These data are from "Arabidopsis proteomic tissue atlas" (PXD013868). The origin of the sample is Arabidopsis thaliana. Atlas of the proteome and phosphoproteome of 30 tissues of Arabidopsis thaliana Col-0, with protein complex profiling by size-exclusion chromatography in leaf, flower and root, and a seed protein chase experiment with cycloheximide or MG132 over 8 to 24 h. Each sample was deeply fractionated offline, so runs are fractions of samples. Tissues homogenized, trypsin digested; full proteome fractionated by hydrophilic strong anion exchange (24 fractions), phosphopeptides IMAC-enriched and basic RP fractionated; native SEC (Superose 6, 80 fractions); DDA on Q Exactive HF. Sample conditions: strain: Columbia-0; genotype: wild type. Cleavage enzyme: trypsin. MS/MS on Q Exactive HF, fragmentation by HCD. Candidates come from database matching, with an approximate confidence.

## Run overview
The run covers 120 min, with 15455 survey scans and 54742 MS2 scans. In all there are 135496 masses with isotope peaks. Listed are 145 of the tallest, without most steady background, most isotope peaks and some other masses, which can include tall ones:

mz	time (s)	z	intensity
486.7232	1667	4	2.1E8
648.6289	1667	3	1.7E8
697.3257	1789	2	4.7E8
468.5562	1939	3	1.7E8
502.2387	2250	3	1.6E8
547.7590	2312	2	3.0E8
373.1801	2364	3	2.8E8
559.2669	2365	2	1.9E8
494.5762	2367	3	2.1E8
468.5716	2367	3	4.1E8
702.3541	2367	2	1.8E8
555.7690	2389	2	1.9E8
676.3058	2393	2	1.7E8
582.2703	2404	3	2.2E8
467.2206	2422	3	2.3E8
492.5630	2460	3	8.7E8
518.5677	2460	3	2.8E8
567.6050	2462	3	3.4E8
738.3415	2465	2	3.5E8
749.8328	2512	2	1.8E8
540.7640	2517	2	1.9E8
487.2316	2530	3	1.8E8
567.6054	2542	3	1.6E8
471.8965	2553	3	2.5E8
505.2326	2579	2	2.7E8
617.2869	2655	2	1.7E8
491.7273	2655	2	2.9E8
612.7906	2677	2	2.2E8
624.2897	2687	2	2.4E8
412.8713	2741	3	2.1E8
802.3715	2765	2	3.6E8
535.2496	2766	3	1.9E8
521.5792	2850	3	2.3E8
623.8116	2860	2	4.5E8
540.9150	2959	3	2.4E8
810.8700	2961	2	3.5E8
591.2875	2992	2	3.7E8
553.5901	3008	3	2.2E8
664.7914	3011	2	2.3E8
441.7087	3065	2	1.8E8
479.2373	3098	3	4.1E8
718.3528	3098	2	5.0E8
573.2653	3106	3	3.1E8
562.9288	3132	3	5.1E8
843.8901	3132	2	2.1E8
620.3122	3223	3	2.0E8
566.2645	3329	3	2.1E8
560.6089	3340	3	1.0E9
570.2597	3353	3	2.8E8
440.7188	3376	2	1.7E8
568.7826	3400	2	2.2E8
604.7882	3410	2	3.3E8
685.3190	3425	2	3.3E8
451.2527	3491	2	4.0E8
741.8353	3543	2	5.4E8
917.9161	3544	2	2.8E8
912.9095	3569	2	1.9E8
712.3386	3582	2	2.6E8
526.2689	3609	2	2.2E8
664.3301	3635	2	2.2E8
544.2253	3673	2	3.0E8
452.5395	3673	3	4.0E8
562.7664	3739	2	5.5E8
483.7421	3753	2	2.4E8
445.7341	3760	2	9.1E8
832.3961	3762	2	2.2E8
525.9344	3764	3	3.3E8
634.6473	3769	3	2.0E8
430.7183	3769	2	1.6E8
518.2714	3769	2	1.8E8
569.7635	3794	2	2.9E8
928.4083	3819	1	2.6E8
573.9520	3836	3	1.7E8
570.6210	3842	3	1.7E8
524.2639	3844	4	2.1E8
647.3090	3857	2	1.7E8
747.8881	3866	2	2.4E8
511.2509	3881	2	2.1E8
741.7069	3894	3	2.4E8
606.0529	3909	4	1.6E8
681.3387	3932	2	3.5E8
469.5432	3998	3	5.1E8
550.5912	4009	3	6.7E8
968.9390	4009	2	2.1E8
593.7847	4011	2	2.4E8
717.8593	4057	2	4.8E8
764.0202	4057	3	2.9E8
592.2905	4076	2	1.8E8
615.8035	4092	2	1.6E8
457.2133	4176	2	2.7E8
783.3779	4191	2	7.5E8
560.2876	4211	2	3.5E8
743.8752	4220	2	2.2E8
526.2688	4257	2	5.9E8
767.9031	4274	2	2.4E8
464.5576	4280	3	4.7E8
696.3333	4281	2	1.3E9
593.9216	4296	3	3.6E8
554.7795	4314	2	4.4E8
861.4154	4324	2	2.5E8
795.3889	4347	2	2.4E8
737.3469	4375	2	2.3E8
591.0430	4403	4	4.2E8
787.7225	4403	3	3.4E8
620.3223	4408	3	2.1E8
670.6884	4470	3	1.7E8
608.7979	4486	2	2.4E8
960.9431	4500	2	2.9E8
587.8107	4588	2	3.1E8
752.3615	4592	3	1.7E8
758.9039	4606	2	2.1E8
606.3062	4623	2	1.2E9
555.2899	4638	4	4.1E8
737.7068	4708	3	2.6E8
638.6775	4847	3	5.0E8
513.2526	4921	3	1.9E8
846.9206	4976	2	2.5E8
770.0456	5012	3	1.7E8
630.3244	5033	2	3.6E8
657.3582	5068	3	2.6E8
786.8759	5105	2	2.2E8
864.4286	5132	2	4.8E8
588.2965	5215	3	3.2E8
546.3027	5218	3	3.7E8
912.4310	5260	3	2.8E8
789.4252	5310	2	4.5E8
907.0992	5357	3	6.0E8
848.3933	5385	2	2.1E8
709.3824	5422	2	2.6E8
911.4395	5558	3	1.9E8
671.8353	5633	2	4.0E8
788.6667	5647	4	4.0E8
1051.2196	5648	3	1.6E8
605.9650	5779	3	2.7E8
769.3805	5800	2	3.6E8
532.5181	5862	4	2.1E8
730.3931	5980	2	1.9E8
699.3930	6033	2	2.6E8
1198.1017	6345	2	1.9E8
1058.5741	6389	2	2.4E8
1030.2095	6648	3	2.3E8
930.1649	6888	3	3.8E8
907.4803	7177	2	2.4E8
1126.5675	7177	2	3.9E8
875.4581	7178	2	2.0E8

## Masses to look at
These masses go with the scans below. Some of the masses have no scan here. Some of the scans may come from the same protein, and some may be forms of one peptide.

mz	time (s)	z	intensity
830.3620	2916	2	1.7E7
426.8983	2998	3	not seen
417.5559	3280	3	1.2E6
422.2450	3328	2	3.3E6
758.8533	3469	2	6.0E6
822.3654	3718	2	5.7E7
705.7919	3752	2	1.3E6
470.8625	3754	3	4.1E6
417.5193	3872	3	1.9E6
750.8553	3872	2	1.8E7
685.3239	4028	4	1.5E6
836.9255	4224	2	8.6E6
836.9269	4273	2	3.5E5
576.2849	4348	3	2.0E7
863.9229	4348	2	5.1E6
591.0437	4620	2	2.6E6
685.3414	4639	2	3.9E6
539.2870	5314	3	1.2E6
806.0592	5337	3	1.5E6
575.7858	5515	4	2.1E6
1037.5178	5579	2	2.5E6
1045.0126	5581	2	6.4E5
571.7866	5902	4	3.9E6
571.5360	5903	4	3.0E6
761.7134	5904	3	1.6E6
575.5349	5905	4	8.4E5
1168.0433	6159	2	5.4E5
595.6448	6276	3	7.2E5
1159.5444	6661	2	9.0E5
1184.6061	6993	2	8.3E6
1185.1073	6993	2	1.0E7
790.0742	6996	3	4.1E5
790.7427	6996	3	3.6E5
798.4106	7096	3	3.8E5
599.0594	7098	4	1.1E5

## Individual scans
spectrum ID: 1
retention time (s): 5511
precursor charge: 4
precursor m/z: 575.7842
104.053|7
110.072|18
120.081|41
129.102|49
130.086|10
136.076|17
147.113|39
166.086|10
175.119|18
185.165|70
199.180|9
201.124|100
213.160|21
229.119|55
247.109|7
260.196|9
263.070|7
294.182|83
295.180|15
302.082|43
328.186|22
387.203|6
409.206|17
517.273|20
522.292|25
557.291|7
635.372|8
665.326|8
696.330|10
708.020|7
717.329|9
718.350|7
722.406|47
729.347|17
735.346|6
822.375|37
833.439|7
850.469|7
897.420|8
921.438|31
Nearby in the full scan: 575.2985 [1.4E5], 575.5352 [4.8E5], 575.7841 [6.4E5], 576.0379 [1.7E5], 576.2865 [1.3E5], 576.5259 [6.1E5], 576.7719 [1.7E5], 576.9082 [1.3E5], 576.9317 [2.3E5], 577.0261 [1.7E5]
Top candidate: IVMDEEKDKDM(ox)VQSLLDFK at M+1 (60%); alternatively IVM(ox)DEEKDKDMVQSLLDFK at M+1 (40%)
Source protein: Cullin-4 (CUL4, Q8LGH4)
Fragment ions, assuming the first: 201.124 int(SL), 294.182 y2, 185.165 a2, 229.119 int(LD), 129.102 y1-H2O, 722.406 y6, 120.081 immonium F, 147.113 y1, 522.292 y4, 213.160 b2, 729.347 y18 3+, 409.206 y3, 130.086 y1-NH3, 696.330 y17 3+, 635.372 y5, 104.053 immonium M, 263.070 int(DM(ox)), 718.350 b18 3+, 247.109 int(M(ox)V), 833.439 y7-NH3, 850.469 y7

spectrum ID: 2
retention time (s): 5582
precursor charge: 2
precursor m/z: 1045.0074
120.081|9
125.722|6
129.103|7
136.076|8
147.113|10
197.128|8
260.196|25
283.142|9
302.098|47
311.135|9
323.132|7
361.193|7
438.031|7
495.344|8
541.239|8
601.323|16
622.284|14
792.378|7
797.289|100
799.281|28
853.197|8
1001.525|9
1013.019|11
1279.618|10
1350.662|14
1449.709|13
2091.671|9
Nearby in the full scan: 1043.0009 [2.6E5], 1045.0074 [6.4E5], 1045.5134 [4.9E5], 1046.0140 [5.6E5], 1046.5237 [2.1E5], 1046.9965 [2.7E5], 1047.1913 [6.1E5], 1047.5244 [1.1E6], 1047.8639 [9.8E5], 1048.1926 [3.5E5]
Top candidate: YFETVVALM(ox)SDQKEGDLK (90%)
Source protein: Probable glutamyl endopeptidase, chloroplastic (GEP, Q8VZF3)
Fragment ions: 302.098 int(EGD), 260.196 y2, 1350.662 y12, 622.284 b5-H2O, 1449.709 y13, 1279.618 y11, 147.113 y1, 120.081 immonium F, 283.142 a2, 311.135 b2, 136.076 immonium Y, 541.239 b4, 129.103 y1-H2O, 792.378 b7-H2O

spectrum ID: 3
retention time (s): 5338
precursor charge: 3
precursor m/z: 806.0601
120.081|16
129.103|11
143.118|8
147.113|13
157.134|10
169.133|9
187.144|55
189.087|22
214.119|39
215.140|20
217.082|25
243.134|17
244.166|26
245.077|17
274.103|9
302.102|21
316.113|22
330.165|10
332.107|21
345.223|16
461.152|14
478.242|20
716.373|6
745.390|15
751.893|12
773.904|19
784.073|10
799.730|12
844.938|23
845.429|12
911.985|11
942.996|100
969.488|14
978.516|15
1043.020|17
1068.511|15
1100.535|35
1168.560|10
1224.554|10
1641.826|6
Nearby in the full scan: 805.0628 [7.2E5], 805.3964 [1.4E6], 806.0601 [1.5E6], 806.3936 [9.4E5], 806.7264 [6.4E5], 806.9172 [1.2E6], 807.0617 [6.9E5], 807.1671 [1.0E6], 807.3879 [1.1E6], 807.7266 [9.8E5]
Top candidate: SEDEAPVWAPLRDNYMLANPK (90%)
Source protein: Rrp15p protein (MIF21.13, F4K087)
Fragment ions: 942.996 y16 2+, 1100.535 y19 2+, 244.166 y2, 217.082 b2, 844.938 y14 2+, 316.113 int(DEA), 189.087 a2, 332.107 b3, 1043.020 y18 2+, 245.077 int(ED), 978.516 y17 2+, 461.152 b4, 147.113 y1, 751.893 y13 2+, 129.103 y1-H2O, 716.373 y12 2+

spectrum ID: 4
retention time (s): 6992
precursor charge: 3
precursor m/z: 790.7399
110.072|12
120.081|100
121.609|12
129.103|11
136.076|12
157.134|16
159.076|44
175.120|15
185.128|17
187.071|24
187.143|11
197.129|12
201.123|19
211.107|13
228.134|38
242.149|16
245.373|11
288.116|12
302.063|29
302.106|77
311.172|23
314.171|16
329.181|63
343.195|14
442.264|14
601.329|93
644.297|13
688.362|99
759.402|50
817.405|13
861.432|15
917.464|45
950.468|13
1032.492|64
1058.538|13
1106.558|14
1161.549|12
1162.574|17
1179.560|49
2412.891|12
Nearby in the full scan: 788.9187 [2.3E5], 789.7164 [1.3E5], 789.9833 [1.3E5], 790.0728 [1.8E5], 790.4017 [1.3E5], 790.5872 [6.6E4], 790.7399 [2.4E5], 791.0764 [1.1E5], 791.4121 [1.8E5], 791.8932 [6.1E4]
Top candidate: LNTIYETLQLFDGTASPTVER at M+2 (98%)
Source protein: At1g22970/F19G10_8 (At1g22970, O23126)
Fragment ions: 120.081 immonium F, 688.362 y6, 601.329 y5, 1032.492 y10, 329.181 b3, 759.402 y7, 1179.560 y11, 917.464 y9, 159.076 int(GT), 228.134 b2, 311.172 b3-H2O, 201.123 int(TV), 242.149 int(LQ), 175.120 y1, 343.195 int(TLQ), 442.264 b4, 817.405 b7-H2O, 211.107 b2-NH3, 1161.549 y11-H2O, 136.076 immonium Y

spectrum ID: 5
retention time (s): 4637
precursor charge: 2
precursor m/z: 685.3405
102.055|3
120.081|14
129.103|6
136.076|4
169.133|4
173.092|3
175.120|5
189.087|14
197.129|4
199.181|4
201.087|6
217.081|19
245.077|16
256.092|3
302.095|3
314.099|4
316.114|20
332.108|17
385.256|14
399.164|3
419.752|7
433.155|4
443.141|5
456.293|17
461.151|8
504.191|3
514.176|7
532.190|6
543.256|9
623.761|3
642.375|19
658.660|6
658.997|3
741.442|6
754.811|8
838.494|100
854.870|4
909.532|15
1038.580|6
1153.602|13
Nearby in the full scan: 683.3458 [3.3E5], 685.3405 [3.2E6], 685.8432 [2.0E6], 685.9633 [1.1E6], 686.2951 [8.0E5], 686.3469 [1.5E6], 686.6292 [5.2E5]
Compared with scan 3, this peptide measures about 1046.49 Da lighter. Recurring here: scan 3's b2, b3 and b4. Moved by the same mass, divided by the ion's charge: scan 3's y16 2+ to 419.752 (y7 2+ here).
Top candidate: SEDEAPVWAPLR (99%)
Source protein: Rrp15p protein (MIF21.13, F4K087)
Fragment ions: 838.494 y7, 316.114 int(DEA), 642.375 y5, 217.081 b2, 332.108 b3, 456.293 y4, 245.077 int(ED), 909.532 y8, 385.256 y3, 189.087 a2, 1153.602 y10, 461.151 b4, 514.176 b5-H2O, 419.752 y7 2+, 532.190 b5, 1038.580 y9, 741.442 y6, 201.087 int(EA), 443.141 b4-H2O, 175.120 y1, 169.133 int(PV-CO), 314.099 b3-H2O, 197.129 int(PV), 433.155 a4, 173.092 int(EA-CO), 102.055 immonium E, 504.191 a5

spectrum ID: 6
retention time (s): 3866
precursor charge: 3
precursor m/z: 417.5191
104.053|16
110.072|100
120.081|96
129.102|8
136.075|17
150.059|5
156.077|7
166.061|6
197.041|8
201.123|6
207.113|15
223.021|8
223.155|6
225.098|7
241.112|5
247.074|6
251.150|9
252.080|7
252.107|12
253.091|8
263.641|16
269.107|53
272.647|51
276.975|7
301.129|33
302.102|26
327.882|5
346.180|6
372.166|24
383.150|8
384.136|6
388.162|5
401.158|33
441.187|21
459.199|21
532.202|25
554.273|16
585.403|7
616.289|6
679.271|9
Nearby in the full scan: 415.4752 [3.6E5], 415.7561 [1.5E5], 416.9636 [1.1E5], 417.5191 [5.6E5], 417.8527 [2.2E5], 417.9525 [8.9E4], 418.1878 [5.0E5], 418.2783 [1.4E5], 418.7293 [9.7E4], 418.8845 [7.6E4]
Top candidate: AYHSLFMHNM (99%)
Source protein: Phosphoenolpyruvate carboxykinase (ATP) 1 (PCK1, Q9T074) (or a close relative)
Fragment ions: 110.072 immonium H, 120.081 immonium F, 269.107 int(MH), 301.129 int(YH), 401.158 y3, 532.202 y4, 372.166 b3, 459.199 b4, 441.187 b4-H2O, 136.075 immonium Y, 554.273 b5-H2O, 104.053 immonium M, 207.113 a2, 252.107 int(HN), 679.271 y5, 383.150 y3-H2O, 225.098 int(HS), 201.123 int(SL), 384.136 y3-NH3, 247.074 y2-NH3, 150.059 y1, 241.112 int(MH-CO), 388.162 y6-NH3 2+

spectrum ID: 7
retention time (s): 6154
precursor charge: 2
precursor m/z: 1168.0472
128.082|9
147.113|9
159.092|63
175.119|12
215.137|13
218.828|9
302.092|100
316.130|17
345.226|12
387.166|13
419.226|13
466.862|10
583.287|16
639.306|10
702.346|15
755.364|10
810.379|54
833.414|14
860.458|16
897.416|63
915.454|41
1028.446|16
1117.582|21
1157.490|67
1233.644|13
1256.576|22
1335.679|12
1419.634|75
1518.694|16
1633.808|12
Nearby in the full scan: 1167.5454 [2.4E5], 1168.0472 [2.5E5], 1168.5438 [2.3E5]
Top candidate: TLWEATNVYVEMSPFM(ox)SANK at M+1 (98%)
Source protein: Probable glutamyl endopeptidase, chloroplastic (GEP, Q8VZF3)
Fragment ions: 1419.634 y12, 1157.490 y10, 897.416 y8, 159.092 immonium W, 810.379 y7, 915.454 b8, 1256.576 y11, 316.130 int(WE), 1028.446 y9, 583.287 b5-H2O, 1518.694 y13, 702.346 b6, 833.414 y8-CH4SO, 215.137 b2, 419.226 y4, 387.166 int(WEA), 147.113 y1

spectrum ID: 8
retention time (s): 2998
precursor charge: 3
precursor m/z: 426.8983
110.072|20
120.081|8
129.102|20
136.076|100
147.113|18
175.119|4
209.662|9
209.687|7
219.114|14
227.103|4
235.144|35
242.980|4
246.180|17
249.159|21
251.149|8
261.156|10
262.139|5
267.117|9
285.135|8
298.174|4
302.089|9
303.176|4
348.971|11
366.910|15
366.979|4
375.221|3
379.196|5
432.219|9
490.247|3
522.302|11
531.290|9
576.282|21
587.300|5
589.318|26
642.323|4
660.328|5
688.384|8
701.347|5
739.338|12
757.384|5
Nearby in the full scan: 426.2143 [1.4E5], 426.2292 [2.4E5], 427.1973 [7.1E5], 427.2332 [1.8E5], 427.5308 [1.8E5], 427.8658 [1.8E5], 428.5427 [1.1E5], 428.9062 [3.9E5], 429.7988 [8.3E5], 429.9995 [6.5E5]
Top candidate: HLSLAPEVEQR (99%)
Source protein: Cullin-4 (CUL4, Q8LGH4)
Fragment ions: 110.072 immonium H, 522.302 b5, 531.290 y4, 432.219 y3, 251.149 b2, 379.196 y6 2+, 660.328 y5, 757.384 y6, 175.119 y1, 642.323 y5-H2O, 303.176 y2

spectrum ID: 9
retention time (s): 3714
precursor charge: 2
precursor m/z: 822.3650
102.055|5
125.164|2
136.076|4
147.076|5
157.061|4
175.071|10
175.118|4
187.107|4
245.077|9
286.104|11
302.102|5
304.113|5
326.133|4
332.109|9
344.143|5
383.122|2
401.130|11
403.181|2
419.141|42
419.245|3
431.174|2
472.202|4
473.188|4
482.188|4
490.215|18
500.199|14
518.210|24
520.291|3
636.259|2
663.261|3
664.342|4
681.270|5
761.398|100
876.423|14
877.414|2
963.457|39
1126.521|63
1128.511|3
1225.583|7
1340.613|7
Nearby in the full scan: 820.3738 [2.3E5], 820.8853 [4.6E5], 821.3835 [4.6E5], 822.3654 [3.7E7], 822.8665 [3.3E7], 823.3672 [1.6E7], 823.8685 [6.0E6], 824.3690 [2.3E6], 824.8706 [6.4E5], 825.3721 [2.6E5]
Top candidate: SSEDVYSDPGSTMLR (99%)
Source protein: Probable glutamyl endopeptidase, chloroplastic (GEP, Q8VZF3)
Fragment ions: 761.398 y7, 1126.521 y10, 419.141 b4, 963.457 y9, 518.210 b5, 490.215 a5, 876.423 y8, 500.199 b5-H2O, 286.104 b3-H2O, 401.130 b4-H2O, 175.071 b2, 332.109 int(SED), 245.077 int(ED), 1340.613 y12, 1225.583 y11, 304.113 b3, 344.143 int(EDV), 681.270 b6, 102.055 immonium E, 147.076 a2, 157.061 b2-H2O, 136.076 immonium Y, 664.342 y6, 326.133 int(EDV-H2O), 175.118 y1, 663.261 b6-H2O, 520.291 y4, 419.245 y3, 431.174 int(SEDV)

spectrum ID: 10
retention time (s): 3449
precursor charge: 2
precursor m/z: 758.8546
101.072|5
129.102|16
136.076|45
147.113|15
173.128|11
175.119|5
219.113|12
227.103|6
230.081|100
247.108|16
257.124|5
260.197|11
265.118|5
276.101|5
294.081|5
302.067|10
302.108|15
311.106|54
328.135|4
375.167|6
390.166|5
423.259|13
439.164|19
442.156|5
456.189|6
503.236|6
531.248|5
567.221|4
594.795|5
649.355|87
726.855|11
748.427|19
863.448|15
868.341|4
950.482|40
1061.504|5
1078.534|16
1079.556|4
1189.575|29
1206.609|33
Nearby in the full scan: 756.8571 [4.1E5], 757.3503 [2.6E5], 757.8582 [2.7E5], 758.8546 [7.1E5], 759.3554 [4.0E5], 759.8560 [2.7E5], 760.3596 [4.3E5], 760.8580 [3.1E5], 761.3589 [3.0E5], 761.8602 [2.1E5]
Top candidate: YM(ox)QQSDVPEYLK (99%)
Source protein: Cullin-4 (CUL4, Q8LGH4)
Fragment ions: 649.355 y5, 311.106 b2, 136.076 immonium Y, 950.482 y8, 1206.609 y10, 1189.575 y10-NH3, 748.427 y6, 439.164 b3, 129.102 y1-H2O, 1078.534 y9, 247.108 b2-CH4SO, 147.113 y1, 863.448 y7, 423.259 y3, 726.855 parent-CH4SO 2+, 260.197 y2, 375.167 b3-CH4SO, 227.103 int(PE), 390.166 int(PEY), 594.795 y10-H2O 2+, 1061.504 y9-NH3, 276.101 int(M(ox)Q), 101.072 immonium Q, 257.124 int(QQ), 868.341 b7, 567.221 b4

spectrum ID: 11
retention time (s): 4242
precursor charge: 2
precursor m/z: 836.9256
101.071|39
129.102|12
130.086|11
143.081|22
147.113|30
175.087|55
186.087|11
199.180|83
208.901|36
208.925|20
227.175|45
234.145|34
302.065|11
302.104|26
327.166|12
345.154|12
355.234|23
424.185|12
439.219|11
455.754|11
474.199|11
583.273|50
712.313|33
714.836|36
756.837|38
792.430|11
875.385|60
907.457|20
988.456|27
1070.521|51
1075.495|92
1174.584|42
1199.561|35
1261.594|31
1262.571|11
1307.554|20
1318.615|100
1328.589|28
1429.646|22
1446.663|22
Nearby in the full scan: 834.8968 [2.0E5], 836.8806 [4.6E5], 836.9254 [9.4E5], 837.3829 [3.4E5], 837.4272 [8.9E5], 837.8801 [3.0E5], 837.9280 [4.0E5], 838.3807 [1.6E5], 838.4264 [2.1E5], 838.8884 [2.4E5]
Top candidate: LLQGSVSLYEGSYEK (99%)
Source protein: At1g22970/F19G10_8 (At1g22970, O23126)
Fragment ions: 1318.615 y12, 1075.495 y9, 199.180 a2, 875.385 y7, 583.273 y5, 227.175 b2, 101.071 immonium Q, 714.836 y13-H2O 2+, 712.313 y6, 1261.594 y11, 147.113 y1, 988.456 y8, 355.234 b3, 1429.646 y13-NH3, 1446.663 y13, 129.102 y1-H2O, 186.087 int(QG), 439.219 y3, 130.086 y1-NH3

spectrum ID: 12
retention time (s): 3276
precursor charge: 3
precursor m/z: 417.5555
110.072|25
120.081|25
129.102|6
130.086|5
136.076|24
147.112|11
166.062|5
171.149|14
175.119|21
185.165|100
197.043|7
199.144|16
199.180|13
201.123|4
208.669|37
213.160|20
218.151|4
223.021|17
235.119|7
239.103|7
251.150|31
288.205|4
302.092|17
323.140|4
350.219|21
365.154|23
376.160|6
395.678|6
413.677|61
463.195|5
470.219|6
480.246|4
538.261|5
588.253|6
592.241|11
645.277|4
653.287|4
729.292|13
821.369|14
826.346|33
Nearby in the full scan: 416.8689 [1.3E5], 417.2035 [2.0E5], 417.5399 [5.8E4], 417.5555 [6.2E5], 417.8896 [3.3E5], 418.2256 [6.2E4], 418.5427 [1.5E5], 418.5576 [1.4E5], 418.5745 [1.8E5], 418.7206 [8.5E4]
Top candidate: LVVLPHESHGY (99%)
Source protein: Probable glutamyl endopeptidase, chloroplastic (GEP, Q8VZF3)
Fragment ions: 185.165 a2, 413.677 y7 2+, 826.346 y7, 110.072 immonium H, 136.076 immonium Y, 365.154 y6 2+, 213.160 b2, 199.144 int(VV), 171.149 int(VV-CO), 729.292 y6, 592.241 y5, 239.103 y2, 235.119 int(PH), 470.219 y8 2+, 588.253 int(PHESH), 376.160 y3, 463.195 y4, 645.277 int(PHESHG)

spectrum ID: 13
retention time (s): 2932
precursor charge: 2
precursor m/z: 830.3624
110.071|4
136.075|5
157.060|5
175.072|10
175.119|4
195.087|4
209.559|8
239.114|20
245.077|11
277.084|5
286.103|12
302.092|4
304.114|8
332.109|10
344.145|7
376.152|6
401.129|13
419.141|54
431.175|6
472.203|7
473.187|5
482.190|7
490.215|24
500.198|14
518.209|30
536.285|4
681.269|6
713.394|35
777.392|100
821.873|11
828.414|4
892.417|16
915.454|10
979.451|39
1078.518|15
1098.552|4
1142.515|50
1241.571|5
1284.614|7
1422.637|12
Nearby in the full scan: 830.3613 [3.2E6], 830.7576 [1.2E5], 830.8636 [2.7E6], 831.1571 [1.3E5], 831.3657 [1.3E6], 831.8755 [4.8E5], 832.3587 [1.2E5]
Relative to scan 9, this peptide measures about 15.99 Da heavier. The peaks in common include that scan's b2, b3, b4, b5, b6 and y1. Shifted by that mass: scan 9's y4 to 536.285, y7 to 777.392, y8 to 892.417, y9 to 979.451, y10 to 1142.515.
Top candidate: SSEDVYSDPGSTM(ox)LR (99%)
Source protein: Probable glutamyl endopeptidase, chloroplastic (GEP, Q8VZF3)
Fragment ions: 777.392 y7, 419.141 b4, 1142.515 y10, 979.451 y9, 713.394 y7-CH4SO, 518.209 b5, 490.215 a5, 892.417 y8, 1078.518 y10-CH4SO, 500.198 b5-H2O, 401.129 b4-H2O, 286.103 b3-H2O, 245.077 int(ED), 175.072 b2, 332.109 int(SED), 915.454 y9-CH4SO, 304.114 b3, 344.145 int(EDV), 681.269 b6, 431.175 int(SEDV), 157.060 b2-H2O, 1241.571 y11, 136.075 immonium Y, 175.119 y1, 536.285 y4

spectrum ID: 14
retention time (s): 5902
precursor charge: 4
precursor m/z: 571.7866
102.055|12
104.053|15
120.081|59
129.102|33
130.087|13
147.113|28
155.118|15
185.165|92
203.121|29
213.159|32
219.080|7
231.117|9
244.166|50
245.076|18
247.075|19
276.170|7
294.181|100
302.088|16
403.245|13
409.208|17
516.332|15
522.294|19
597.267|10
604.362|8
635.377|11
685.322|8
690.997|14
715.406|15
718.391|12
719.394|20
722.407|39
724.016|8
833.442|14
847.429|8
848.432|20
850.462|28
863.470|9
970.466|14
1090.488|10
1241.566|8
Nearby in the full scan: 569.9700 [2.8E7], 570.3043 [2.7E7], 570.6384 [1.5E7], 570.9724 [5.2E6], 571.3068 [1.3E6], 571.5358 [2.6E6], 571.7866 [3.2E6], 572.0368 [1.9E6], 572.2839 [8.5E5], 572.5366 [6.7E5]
Top candidate: IVMDEEKDKDMVQSLLDFK at M+1 (99%)
Source protein: Cullin-4 (CUL4, Q8LGH4)
Fragment ions: 294.181 y2, 185.165 a2, 120.081 immonium F, 722.407 y6, 129.102 y1-H2O, 213.159 b2, 203.121 int(VM-CO), 850.462 y7, 147.113 y1, 848.432 y14 2+, 247.075 int(MD), 522.294 y4, 245.076 int(DE), 409.208 y3, 104.053 immonium M, 690.997 y17 3+, 970.466 y16 2+, 833.442 y7-NH3, 130.087 y1-NH3, 102.055 immonium E, 635.377 y5, 231.117 int(VM), 724.016 y18 3+, 219.080 int(MD-CO), 276.170 y2-H2O

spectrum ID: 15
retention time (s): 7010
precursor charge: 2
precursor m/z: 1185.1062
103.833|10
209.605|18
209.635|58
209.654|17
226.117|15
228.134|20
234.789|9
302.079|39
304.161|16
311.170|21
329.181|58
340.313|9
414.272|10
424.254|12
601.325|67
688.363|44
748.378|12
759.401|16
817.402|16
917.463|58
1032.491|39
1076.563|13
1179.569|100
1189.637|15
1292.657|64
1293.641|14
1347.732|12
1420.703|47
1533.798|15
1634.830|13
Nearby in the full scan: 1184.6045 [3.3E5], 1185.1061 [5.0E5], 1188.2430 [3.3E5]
Top candidate: LNTIYETLQLFDGTASPTVER at M+1 (99%)
Source protein: At1g22970/F19G10_8 (At1g22970, O23126)
Fragment ions: 1179.569 y11, 601.325 y5, 1292.657 y12, 917.463 y9, 329.181 b3, 1420.703 y13, 688.363 y6, 1032.491 y10, 311.170 b3-H2O, 228.134 b2, 817.402 b7-H2O, 759.401 y7, 304.161 y2, 1533.798 y14, 1189.637 b10, 1634.830 y15, 1076.563 b9, 424.254 b4-H2O

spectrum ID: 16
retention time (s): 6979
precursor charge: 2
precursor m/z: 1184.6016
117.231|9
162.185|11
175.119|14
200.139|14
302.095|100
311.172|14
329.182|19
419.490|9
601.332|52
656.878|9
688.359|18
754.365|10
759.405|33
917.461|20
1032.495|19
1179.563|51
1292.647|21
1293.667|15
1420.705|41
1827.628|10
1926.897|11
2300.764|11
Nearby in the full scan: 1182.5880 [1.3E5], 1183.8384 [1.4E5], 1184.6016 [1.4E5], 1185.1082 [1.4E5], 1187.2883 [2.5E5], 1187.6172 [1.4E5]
Top candidate: LNTIYETLQLFDGTASPTVER (99%)
Source protein: At1g22970/F19G10_8 (At1g22970, O23126)
Fragment ions: 601.332 y5, 1179.563 y11, 1420.705 y13, 759.405 y7, 1292.647 y12, 917.461 y9, 1032.495 y10, 329.182 b3, 688.359 y6, 175.119 y1, 200.139 a2, 311.172 b3-H2O

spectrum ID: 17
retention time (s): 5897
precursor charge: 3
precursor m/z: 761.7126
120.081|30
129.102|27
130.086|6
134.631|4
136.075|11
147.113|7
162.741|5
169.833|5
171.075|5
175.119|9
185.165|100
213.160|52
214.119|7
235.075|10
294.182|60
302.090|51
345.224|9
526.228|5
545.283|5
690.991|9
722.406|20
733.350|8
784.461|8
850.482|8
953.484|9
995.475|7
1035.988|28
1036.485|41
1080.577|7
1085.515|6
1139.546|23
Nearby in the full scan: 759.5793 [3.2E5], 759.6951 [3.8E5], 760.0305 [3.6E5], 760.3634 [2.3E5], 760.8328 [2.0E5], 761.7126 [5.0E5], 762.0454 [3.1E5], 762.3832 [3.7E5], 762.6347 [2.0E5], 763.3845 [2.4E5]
Top candidate: IVMDEEKDKDMVQSLLDFK (90%)
Source protein: Cullin-4 (CUL4, Q8LGH4)
Fragment ions: 185.165 a2, 294.182 y2, 213.160 b2, 1036.485 y17 2+ M+1, 120.081 immonium F, 1035.988 y17 2+, 129.102 y1-H2O, 722.406 y6, 690.991 y17 3+, 850.482 y7, 147.113 y1, 1080.577 y9, 995.475 b17 2+, 130.086 y1-NH3, 1085.515 y18 2+

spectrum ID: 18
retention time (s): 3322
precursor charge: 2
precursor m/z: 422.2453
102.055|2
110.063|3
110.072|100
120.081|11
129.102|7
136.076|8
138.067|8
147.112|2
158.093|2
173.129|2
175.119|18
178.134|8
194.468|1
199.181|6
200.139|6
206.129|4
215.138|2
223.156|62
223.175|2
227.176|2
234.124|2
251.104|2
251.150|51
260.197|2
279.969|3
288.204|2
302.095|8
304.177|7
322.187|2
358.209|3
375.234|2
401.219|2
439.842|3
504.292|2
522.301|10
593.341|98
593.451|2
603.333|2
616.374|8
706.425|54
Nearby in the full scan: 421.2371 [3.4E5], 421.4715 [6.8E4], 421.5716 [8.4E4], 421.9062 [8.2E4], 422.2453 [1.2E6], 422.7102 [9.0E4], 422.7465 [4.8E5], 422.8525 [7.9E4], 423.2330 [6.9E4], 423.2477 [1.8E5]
Top candidate: HLAFSIR (99%)
Source protein: Probable glutamyl endopeptidase, chloroplastic (GEP, Q8VZF3)
Fragment ions: 110.072 immonium H, 593.341 y5, 223.156 a2, 706.425 y6, 251.150 b2, 175.119 y1, 120.081 immonium F, 522.301 y4, 304.177 b3-H2O, 358.209 y3-NH3, 375.234 y3, 322.187 b3, 158.093 y1-NH3, 288.204 y2, 504.292 y4-H2O

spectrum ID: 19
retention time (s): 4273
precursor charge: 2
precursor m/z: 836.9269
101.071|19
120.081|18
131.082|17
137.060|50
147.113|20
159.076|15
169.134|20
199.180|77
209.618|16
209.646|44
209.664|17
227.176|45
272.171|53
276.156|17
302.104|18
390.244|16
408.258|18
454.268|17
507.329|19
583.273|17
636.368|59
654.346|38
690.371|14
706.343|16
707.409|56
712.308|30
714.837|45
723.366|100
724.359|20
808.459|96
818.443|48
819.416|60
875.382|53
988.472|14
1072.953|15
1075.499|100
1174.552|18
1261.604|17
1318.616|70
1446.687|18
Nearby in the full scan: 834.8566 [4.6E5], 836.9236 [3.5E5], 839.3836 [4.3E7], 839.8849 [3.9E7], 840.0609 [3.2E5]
The same precursor as scan 11. The peaks in common include scan 11's y5, y6, y7, y8, y9, y11, y12 and y13.
Top candidate: LLQGSVSLYEGSYEK (99%)
Source protein: At1g22970/F19G10_8 (At1g22970, O23126)
Fragment ions: 1075.499 y9, 199.180 a2, 1318.616 y12, 875.382 y7, 714.837 y13-H2O 2+, 227.176 b2, 712.308 y6, 147.113 y1, 101.071 immonium Q, 1174.552 y10, 1446.687 y13, 583.273 y5, 1261.604 y11, 276.156 y2, 988.472 y8

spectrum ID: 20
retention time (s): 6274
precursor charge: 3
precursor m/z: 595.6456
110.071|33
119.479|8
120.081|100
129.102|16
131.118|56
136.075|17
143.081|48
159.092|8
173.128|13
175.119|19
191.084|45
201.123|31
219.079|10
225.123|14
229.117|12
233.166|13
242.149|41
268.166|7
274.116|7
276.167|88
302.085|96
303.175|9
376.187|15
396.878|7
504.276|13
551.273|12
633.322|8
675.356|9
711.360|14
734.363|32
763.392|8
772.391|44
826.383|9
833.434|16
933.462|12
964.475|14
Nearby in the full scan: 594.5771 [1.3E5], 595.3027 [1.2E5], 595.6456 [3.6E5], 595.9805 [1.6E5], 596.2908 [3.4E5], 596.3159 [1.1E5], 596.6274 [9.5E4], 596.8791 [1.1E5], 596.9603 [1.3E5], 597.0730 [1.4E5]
Top candidate: LQSLIEHMVTELDTR (99%)
Source protein: a variant or close relative of At1g22970/F19G10_8 (At1g22970, O23126)
Fragment ions: 276.167 y2, 772.391 y13 2+, 242.149 b2, 110.071 immonium H, 734.363 y6, 175.119 y1, 833.434 y7, 225.123 b2-NH3, 964.475 y8, 504.276 y4, 551.273 y9 2+, 633.322 y5, 763.392 y13-H2O 2+

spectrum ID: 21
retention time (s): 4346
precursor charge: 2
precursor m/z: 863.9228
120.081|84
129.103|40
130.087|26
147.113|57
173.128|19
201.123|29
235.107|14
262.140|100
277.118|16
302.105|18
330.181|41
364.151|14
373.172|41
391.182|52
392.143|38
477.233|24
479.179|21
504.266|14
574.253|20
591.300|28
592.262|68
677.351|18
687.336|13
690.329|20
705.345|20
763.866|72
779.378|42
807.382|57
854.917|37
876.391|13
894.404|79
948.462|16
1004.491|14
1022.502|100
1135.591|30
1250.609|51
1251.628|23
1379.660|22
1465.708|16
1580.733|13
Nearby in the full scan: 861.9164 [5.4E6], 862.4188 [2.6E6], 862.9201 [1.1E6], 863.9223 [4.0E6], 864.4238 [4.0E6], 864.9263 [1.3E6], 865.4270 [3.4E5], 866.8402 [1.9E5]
Top candidate: LSFEDIKDSTSIEDK (99%)
Source protein: Cullin-4 (CUL4, Q8LGH4)
Fragment ions: 262.140 y2, 1022.502 y9, 120.081 immonium F, 894.404 y8, 763.866 y13 2+, 592.262 b5, 147.113 y1, 807.382 y14 2+, 391.182 y3, 1250.609 y11, 779.378 y7, 373.172 y3-H2O, 330.181 b3-H2O, 129.103 y1-H2O, 392.143 int(FED), 854.917 parent-H2O 2+, 1135.591 y10, 201.123 b2, 591.300 y5, 130.087 y1-NH3, 477.233 b4, 1379.660 y12, 479.179 int(SFED), 574.253 b5-H2O, 690.329 y12 2+, 705.345 b6, 173.128 a2, 677.351 a6, 277.118 int(FE), 948.462 b8, 1465.708 b13, 364.151 int(SFE), 235.107 int(SF), 1004.491 y9-H2O, 504.266 y4, 876.391 y8-H2O, 1580.733 b14, 687.336 b6-H2O

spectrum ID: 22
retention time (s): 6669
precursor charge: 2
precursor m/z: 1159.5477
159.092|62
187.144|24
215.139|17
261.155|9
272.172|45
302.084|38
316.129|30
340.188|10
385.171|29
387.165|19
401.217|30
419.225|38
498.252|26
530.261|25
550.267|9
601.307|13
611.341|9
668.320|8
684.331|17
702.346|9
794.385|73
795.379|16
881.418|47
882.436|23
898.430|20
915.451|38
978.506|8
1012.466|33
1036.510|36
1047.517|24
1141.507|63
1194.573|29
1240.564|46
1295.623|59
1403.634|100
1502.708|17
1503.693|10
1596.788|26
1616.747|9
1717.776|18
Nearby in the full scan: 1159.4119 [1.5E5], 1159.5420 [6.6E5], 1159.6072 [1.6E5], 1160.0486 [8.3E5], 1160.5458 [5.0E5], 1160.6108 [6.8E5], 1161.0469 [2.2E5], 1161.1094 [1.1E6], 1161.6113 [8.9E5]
Top candidate: TLWEATNVYVEMSPFMSANK (99%)
Source protein: Probable glutamyl endopeptidase, chloroplastic (GEP, Q8VZF3)
Fragment ions: 1403.634 y12, 794.385 y7, 1141.507 y10, 159.092 immonium W, 881.418 y8, 1240.564 y11, 419.225 y4, 915.451 b8, 1012.466 y9, 401.217 b3, 316.129 int(WE), 530.261 b4, 187.144 a2, 898.430 b8-NH3, 387.165 int(WEA), 1717.776 y15, 1502.708 y13, 684.331 b6-H2O, 215.139 b2, 601.307 b5, 702.346 b6, 550.267 y5, 261.155 y2, 1616.747 y14

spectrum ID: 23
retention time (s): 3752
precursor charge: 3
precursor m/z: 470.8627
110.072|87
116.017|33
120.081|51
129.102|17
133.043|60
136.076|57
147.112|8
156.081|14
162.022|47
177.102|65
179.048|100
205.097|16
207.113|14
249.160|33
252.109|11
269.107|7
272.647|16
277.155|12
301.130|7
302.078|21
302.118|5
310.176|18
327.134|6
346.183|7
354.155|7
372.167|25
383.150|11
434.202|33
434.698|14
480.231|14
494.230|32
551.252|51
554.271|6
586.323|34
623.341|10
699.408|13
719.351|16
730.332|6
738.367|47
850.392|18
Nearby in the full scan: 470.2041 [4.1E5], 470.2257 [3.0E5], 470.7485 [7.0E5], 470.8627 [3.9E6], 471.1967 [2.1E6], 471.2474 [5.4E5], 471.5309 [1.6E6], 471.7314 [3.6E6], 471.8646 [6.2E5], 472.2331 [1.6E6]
Top candidate: AYHSLFMHNMC(cam) (99%)
Source protein: Phosphoenolpyruvate carboxykinase (ATP) 1 (PCK1, Q9T074) (or a close relative)
Fragment ions: 179.048 y1, 110.072 immonium H, 133.043 immonium C(cam), 136.076 immonium Y, 120.081 immonium F, 551.252 b9 2+, 494.230 b8 2+, 372.167 b3, 850.392 b7, 719.351 b6, 207.113 a2, 252.109 int(HN), 383.150 int(MHN), 354.155 b3-H2O, 301.130 int(YH), 269.107 int(MH), 554.271 b5-H2O

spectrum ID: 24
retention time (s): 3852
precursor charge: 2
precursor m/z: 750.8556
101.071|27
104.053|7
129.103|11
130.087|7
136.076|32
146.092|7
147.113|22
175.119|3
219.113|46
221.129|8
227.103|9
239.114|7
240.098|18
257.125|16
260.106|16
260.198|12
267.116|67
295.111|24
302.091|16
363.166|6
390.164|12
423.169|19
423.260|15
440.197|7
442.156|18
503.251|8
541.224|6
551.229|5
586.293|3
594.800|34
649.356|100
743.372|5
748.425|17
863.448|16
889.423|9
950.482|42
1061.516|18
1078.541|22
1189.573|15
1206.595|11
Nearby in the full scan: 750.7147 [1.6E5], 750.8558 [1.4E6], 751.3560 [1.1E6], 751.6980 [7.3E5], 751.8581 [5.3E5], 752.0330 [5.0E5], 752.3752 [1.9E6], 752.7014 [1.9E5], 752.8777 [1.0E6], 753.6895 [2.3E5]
Against scan 10, the neutral mass is about 16.00 Da lighter. The peaks in common include scan 10's y2, y3, y5, y6, y7, y8, y9 and y10. Shifted by that mass: that scan's b2 to 295.111, b3 to 423.169, b4 to 551.229.
Top candidate: YMQQSDVPEYLK (99%)
Source protein: Cullin-4 (CUL4, Q8LGH4)
Fragment ions: 649.356 y5, 267.116 a2, 950.482 y8, 594.800 y10-H2O 2+, 136.076 immonium Y, 101.071 immonium Q, 295.111 b2, 147.113 y1, 1078.541 y9, 423.169 b3, 1061.516 y9-NH3, 748.425 y6, 260.106 int(MQ), 863.448 y7, 257.125 int(QQ), 1189.573 y10-NH3, 423.260 y3, 390.164 int(PEY), 260.198 y2, 1206.595 y10, 129.103 y1-H2O, 227.103 int(PE), 503.251 int(PEYL), 104.053 immonium M, 130.087 y1-NH3, 551.229 b4

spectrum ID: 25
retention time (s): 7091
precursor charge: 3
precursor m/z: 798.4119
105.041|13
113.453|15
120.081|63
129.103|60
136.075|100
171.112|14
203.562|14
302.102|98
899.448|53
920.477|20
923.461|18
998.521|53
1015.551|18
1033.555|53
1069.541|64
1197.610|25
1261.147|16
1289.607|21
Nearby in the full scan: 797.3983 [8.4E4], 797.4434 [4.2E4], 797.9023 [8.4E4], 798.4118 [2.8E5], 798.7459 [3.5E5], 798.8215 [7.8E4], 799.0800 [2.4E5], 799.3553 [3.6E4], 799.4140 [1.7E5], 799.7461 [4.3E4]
Top candidate: KISFDLESLYQAVDNLC(cam)LHK (90%)
Source protein: Cullin-4 (CUL4, Q8LGH4)
Fragment ions: 136.075 immonium Y, 1069.541 y9, 120.081 immonium F, 129.103 y1-H2O, 998.521 y8, 899.448 y7, 1033.555 b9, 1197.610 y10, 920.477 b8, 1015.551 b9-H2O, 171.112 int(AV)

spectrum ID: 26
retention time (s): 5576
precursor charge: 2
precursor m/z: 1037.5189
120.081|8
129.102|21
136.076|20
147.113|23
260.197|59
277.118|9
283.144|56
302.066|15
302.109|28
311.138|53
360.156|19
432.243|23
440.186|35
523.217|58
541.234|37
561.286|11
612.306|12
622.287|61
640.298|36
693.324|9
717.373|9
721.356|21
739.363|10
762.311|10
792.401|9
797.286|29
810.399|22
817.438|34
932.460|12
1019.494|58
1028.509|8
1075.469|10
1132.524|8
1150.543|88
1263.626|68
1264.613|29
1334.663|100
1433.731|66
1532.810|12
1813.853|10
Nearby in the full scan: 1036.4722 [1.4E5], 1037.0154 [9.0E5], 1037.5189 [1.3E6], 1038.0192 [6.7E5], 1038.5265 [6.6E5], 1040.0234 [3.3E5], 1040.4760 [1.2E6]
Top candidate: YFETVVALMSDQKEGDLK at M+1 (99%)
Source protein: Probable glutamyl endopeptidase, chloroplastic (GEP, Q8VZF3)
Fragment ions: 1334.663 y12, 1150.543 y10, 1263.626 y11, 1433.731 y13, 622.287 b5-H2O, 260.197 y2, 1019.494 y9, 523.217 b4-H2O, 283.144 a2, 311.138 b2, 541.234 b4, 640.298 b5, 440.186 b3, 817.438 y7, 147.113 y1, 432.243 y4, 810.399 b7, 721.356 b6-H2O, 129.102 y1-H2O, 136.076 immonium Y, 932.460 y8, 612.306 a5, 1532.810 y14, 561.286 y5, 739.363 b6, 1813.853 b16, 792.401 b7-H2O, 717.373 y13 2+, 277.118 int(FE), 1028.509 parent-NH3 2+, 120.081 immonium F, 1132.524 y10-H2O

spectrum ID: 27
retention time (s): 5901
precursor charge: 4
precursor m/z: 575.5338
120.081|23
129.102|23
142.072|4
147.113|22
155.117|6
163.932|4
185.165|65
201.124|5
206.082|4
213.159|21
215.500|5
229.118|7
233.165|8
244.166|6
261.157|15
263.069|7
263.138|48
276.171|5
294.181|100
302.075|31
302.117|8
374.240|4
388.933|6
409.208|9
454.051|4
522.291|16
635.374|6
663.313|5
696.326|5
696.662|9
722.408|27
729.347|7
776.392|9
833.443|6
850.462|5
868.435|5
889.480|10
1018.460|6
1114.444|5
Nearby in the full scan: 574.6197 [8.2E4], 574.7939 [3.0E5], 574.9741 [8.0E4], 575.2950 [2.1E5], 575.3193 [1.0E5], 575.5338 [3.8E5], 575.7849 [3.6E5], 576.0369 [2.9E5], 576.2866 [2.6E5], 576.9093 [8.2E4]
Relative to scan 17, this peptide measures about 15.99 Da heavier. The peaks in common include scan 17's b2, y1, y2, y6 and y7. Shifted by that mass, divided by the ion's charge: scan 17's y17 3+ to 696.326.
Top candidate: IVM(ox)DEEKDKDMVQSLLDFK (50%); alternatively IVMDEEKDKDM(ox)VQSLLDFK (45%)
Source protein: Cullin-4 (CUL4, Q8LGH4)
Fragment ions, assuming the first: 294.181 y2, 185.165 a2, 722.408 y6, 129.102 y1-H2O, 120.081 immonium F, 147.113 y1, 213.159 b2, 522.291 y4, 696.662 y17 3+ M+1, 409.208 y3, 729.347 y18 3+, 263.069 int(M(ox)D), 229.118 int(LD), 833.443 y7-NH3, 635.374 y5, 201.124 int(SL), 850.462 y7, 696.326 y17 3+, 276.171 y2-H2O

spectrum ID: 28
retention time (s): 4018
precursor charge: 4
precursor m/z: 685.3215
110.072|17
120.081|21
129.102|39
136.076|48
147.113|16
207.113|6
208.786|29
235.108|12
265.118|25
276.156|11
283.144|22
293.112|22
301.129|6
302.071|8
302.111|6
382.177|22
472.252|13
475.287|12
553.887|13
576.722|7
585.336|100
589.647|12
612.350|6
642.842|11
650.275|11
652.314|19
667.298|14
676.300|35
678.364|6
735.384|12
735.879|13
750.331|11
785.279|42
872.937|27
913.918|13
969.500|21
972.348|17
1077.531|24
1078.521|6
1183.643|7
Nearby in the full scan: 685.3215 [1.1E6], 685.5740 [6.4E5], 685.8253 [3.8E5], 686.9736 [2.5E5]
Top candidate: GSGVC(cam)HDDSGPTVNATTIDELHSLQK (90%)
Source protein: Phosphoenolpyruvate carboxykinase (ATP) 1 (PCK1, Q9T074)
Fragment ions: 129.102 y1-H2O, 283.144 b4-H2O, 969.500 y8, 972.348 b10, 110.072 immonium H, 147.113 y1, 735.879 y13 2+ M+1, 589.647 y16 3+, 735.384 y13 2+, 475.287 y4, 642.842 y11 2+, 1183.643 y10, 576.722 b12-H2O 2+, 612.350 y5, 678.364 y12 2+

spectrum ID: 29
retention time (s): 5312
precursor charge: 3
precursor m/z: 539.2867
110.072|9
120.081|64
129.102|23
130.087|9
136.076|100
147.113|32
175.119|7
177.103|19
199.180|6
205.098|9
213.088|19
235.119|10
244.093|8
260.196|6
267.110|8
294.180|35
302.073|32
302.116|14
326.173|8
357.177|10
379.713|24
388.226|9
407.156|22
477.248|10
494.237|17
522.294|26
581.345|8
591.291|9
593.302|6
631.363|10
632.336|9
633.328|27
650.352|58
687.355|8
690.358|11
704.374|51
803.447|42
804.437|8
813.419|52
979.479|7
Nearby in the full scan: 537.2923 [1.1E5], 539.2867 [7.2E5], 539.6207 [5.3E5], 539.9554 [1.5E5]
Top candidate: LPHELNVYQDIFK (99%)
Source protein: Cullin-4 (CUL4, Q8LGH4)
Fragment ions: 136.076 immonium Y, 120.081 immonium F, 650.352 y5, 813.419 y6, 704.374 b6, 803.447 b7, 294.180 y2, 147.113 y1, 633.328 y5-NH3, 522.294 y4, 129.102 y1-H2O, 407.156 int(YQD), 494.237 int(HELN), 690.358 int(PHELNV), 477.248 b4, 235.119 int(PH), 357.177 int(ELN), 591.291 int(PHELN), 110.072 immonium H, 130.087 y1-NH3, 632.336 y5-H2O, 244.093 int(QD), 267.110 int(HE)

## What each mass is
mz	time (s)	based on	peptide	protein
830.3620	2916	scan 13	SSEDVYSDPGSTM(ox)LR	GEP
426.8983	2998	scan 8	HLSLAPEVEQR	CUL4
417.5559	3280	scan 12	LVVLPHESHGY	GEP
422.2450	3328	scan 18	HLAFSIR	GEP
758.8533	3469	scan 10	YM(ox)QQSDVPEYLK	CUL4
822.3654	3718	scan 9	SSEDVYSDPGSTMLR	GEP
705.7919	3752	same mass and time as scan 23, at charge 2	AYHSLFMHNMC(cam)	PCK1 (or a close relative)
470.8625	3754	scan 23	AYHSLFMHNMC(cam)	PCK1 (or a close relative)
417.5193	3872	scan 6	AYHSLFMHNM	PCK1 (or a close relative)
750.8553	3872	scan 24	YMQQSDVPEYLK	CUL4
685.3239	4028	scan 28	GSGVC(cam)HDDSGPTVNATTIDELHSLQK	PCK1
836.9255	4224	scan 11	LLQGSVSLYEGSYEK	At1g22970/F19G10_8 (O23126)
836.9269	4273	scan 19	LLQGSVSLYEGSYEK	At1g22970/F19G10_8 (O23126)
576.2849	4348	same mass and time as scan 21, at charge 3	LSFEDIKDSTSIEDK	CUL4
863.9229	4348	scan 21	LSFEDIKDSTSIEDK	CUL4
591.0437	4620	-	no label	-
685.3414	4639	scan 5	SEDEAPVWAPLR	MIF21.13
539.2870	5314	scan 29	LPHELNVYQDIFK	CUL4
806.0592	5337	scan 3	SEDEAPVWAPLRDNYMLANPK	MIF21.13
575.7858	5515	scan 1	IVMDEEKDKDM(ox)VQSLLDFK at M+1 (site uncertain)	CUL4
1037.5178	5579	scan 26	YFETVVALMSDQKEGDLK at M+1	GEP
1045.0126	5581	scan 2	YFETVVALM(ox)SDQKEGDLK	GEP
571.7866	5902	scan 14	IVMDEEKDKDMVQSLLDFK at M+1	CUL4
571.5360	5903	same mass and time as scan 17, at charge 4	IVMDEEKDKDMVQSLLDFK	CUL4
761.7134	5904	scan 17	IVMDEEKDKDMVQSLLDFK	CUL4
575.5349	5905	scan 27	IVM(ox)DEEKDKDMVQSLLDFK (site uncertain)	CUL4
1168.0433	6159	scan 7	TLWEATNVYVEMSPFM(ox)SANK at M+1	GEP
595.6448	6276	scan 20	LQSLIEHMVTELDTR	a variant or close relative of At1g22970/F19G10_8 (O23126)
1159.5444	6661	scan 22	TLWEATNVYVEMSPFMSANK	GEP
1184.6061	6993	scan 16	LNTIYETLQLFDGTASPTVER	At1g22970/F19G10_8 (O23126)
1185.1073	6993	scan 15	LNTIYETLQLFDGTASPTVER at M+1	At1g22970/F19G10_8 (O23126)
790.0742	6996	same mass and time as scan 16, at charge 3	LNTIYETLQLFDGTASPTVER	At1g22970/F19G10_8 (O23126)
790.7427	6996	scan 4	LNTIYETLQLFDGTASPTVER at M+2	At1g22970/F19G10_8 (O23126)
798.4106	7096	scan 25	KISFDLESLYQAVDNLC(cam)LHK	CUL4
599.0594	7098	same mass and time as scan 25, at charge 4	KISFDLESLYQAVDNLC(cam)LHK	CUL4

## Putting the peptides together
- Scans 1, 8, 10, 14, 17, 21, 24, 25, 27 and 29: 6 peptides of Cullin-4 (CUL4, Q8LGH4). These scans cover residues 111-130, 214-224, 283-294, 383-401, 576-588 and 641-655 of its 792 residues.
- Scans 2, 7, 9, 12, 13, 18, 22 and 26: 5 peptides of Probable glutamyl endopeptidase, chloroplastic (GEP, Q8VZF3). These scans cover residues 217-223, 515-529, 588-605, 822-841 and 880-890 of its 960 residues.
- Scans 3 and 5: 2 peptides of Rrp15p protein (MIF21.13, F4K087). These scans cover residues 309-329 of its 356 residues.
- Scans 4, 11, 15, 16, 19 and 20: 3 peptides of At1g22970/F19G10_8 (At1g22970, O23126) or of its close relatives.
- Scans 6, 23 and 28: 3 peptides of Phosphoenolpyruvate carboxykinase (ATP) 1 (PCK1, Q9T074). These scans cover residues 34-59 and 263-273 of its 671 residues. 2 of the peptides could also come from a close relative.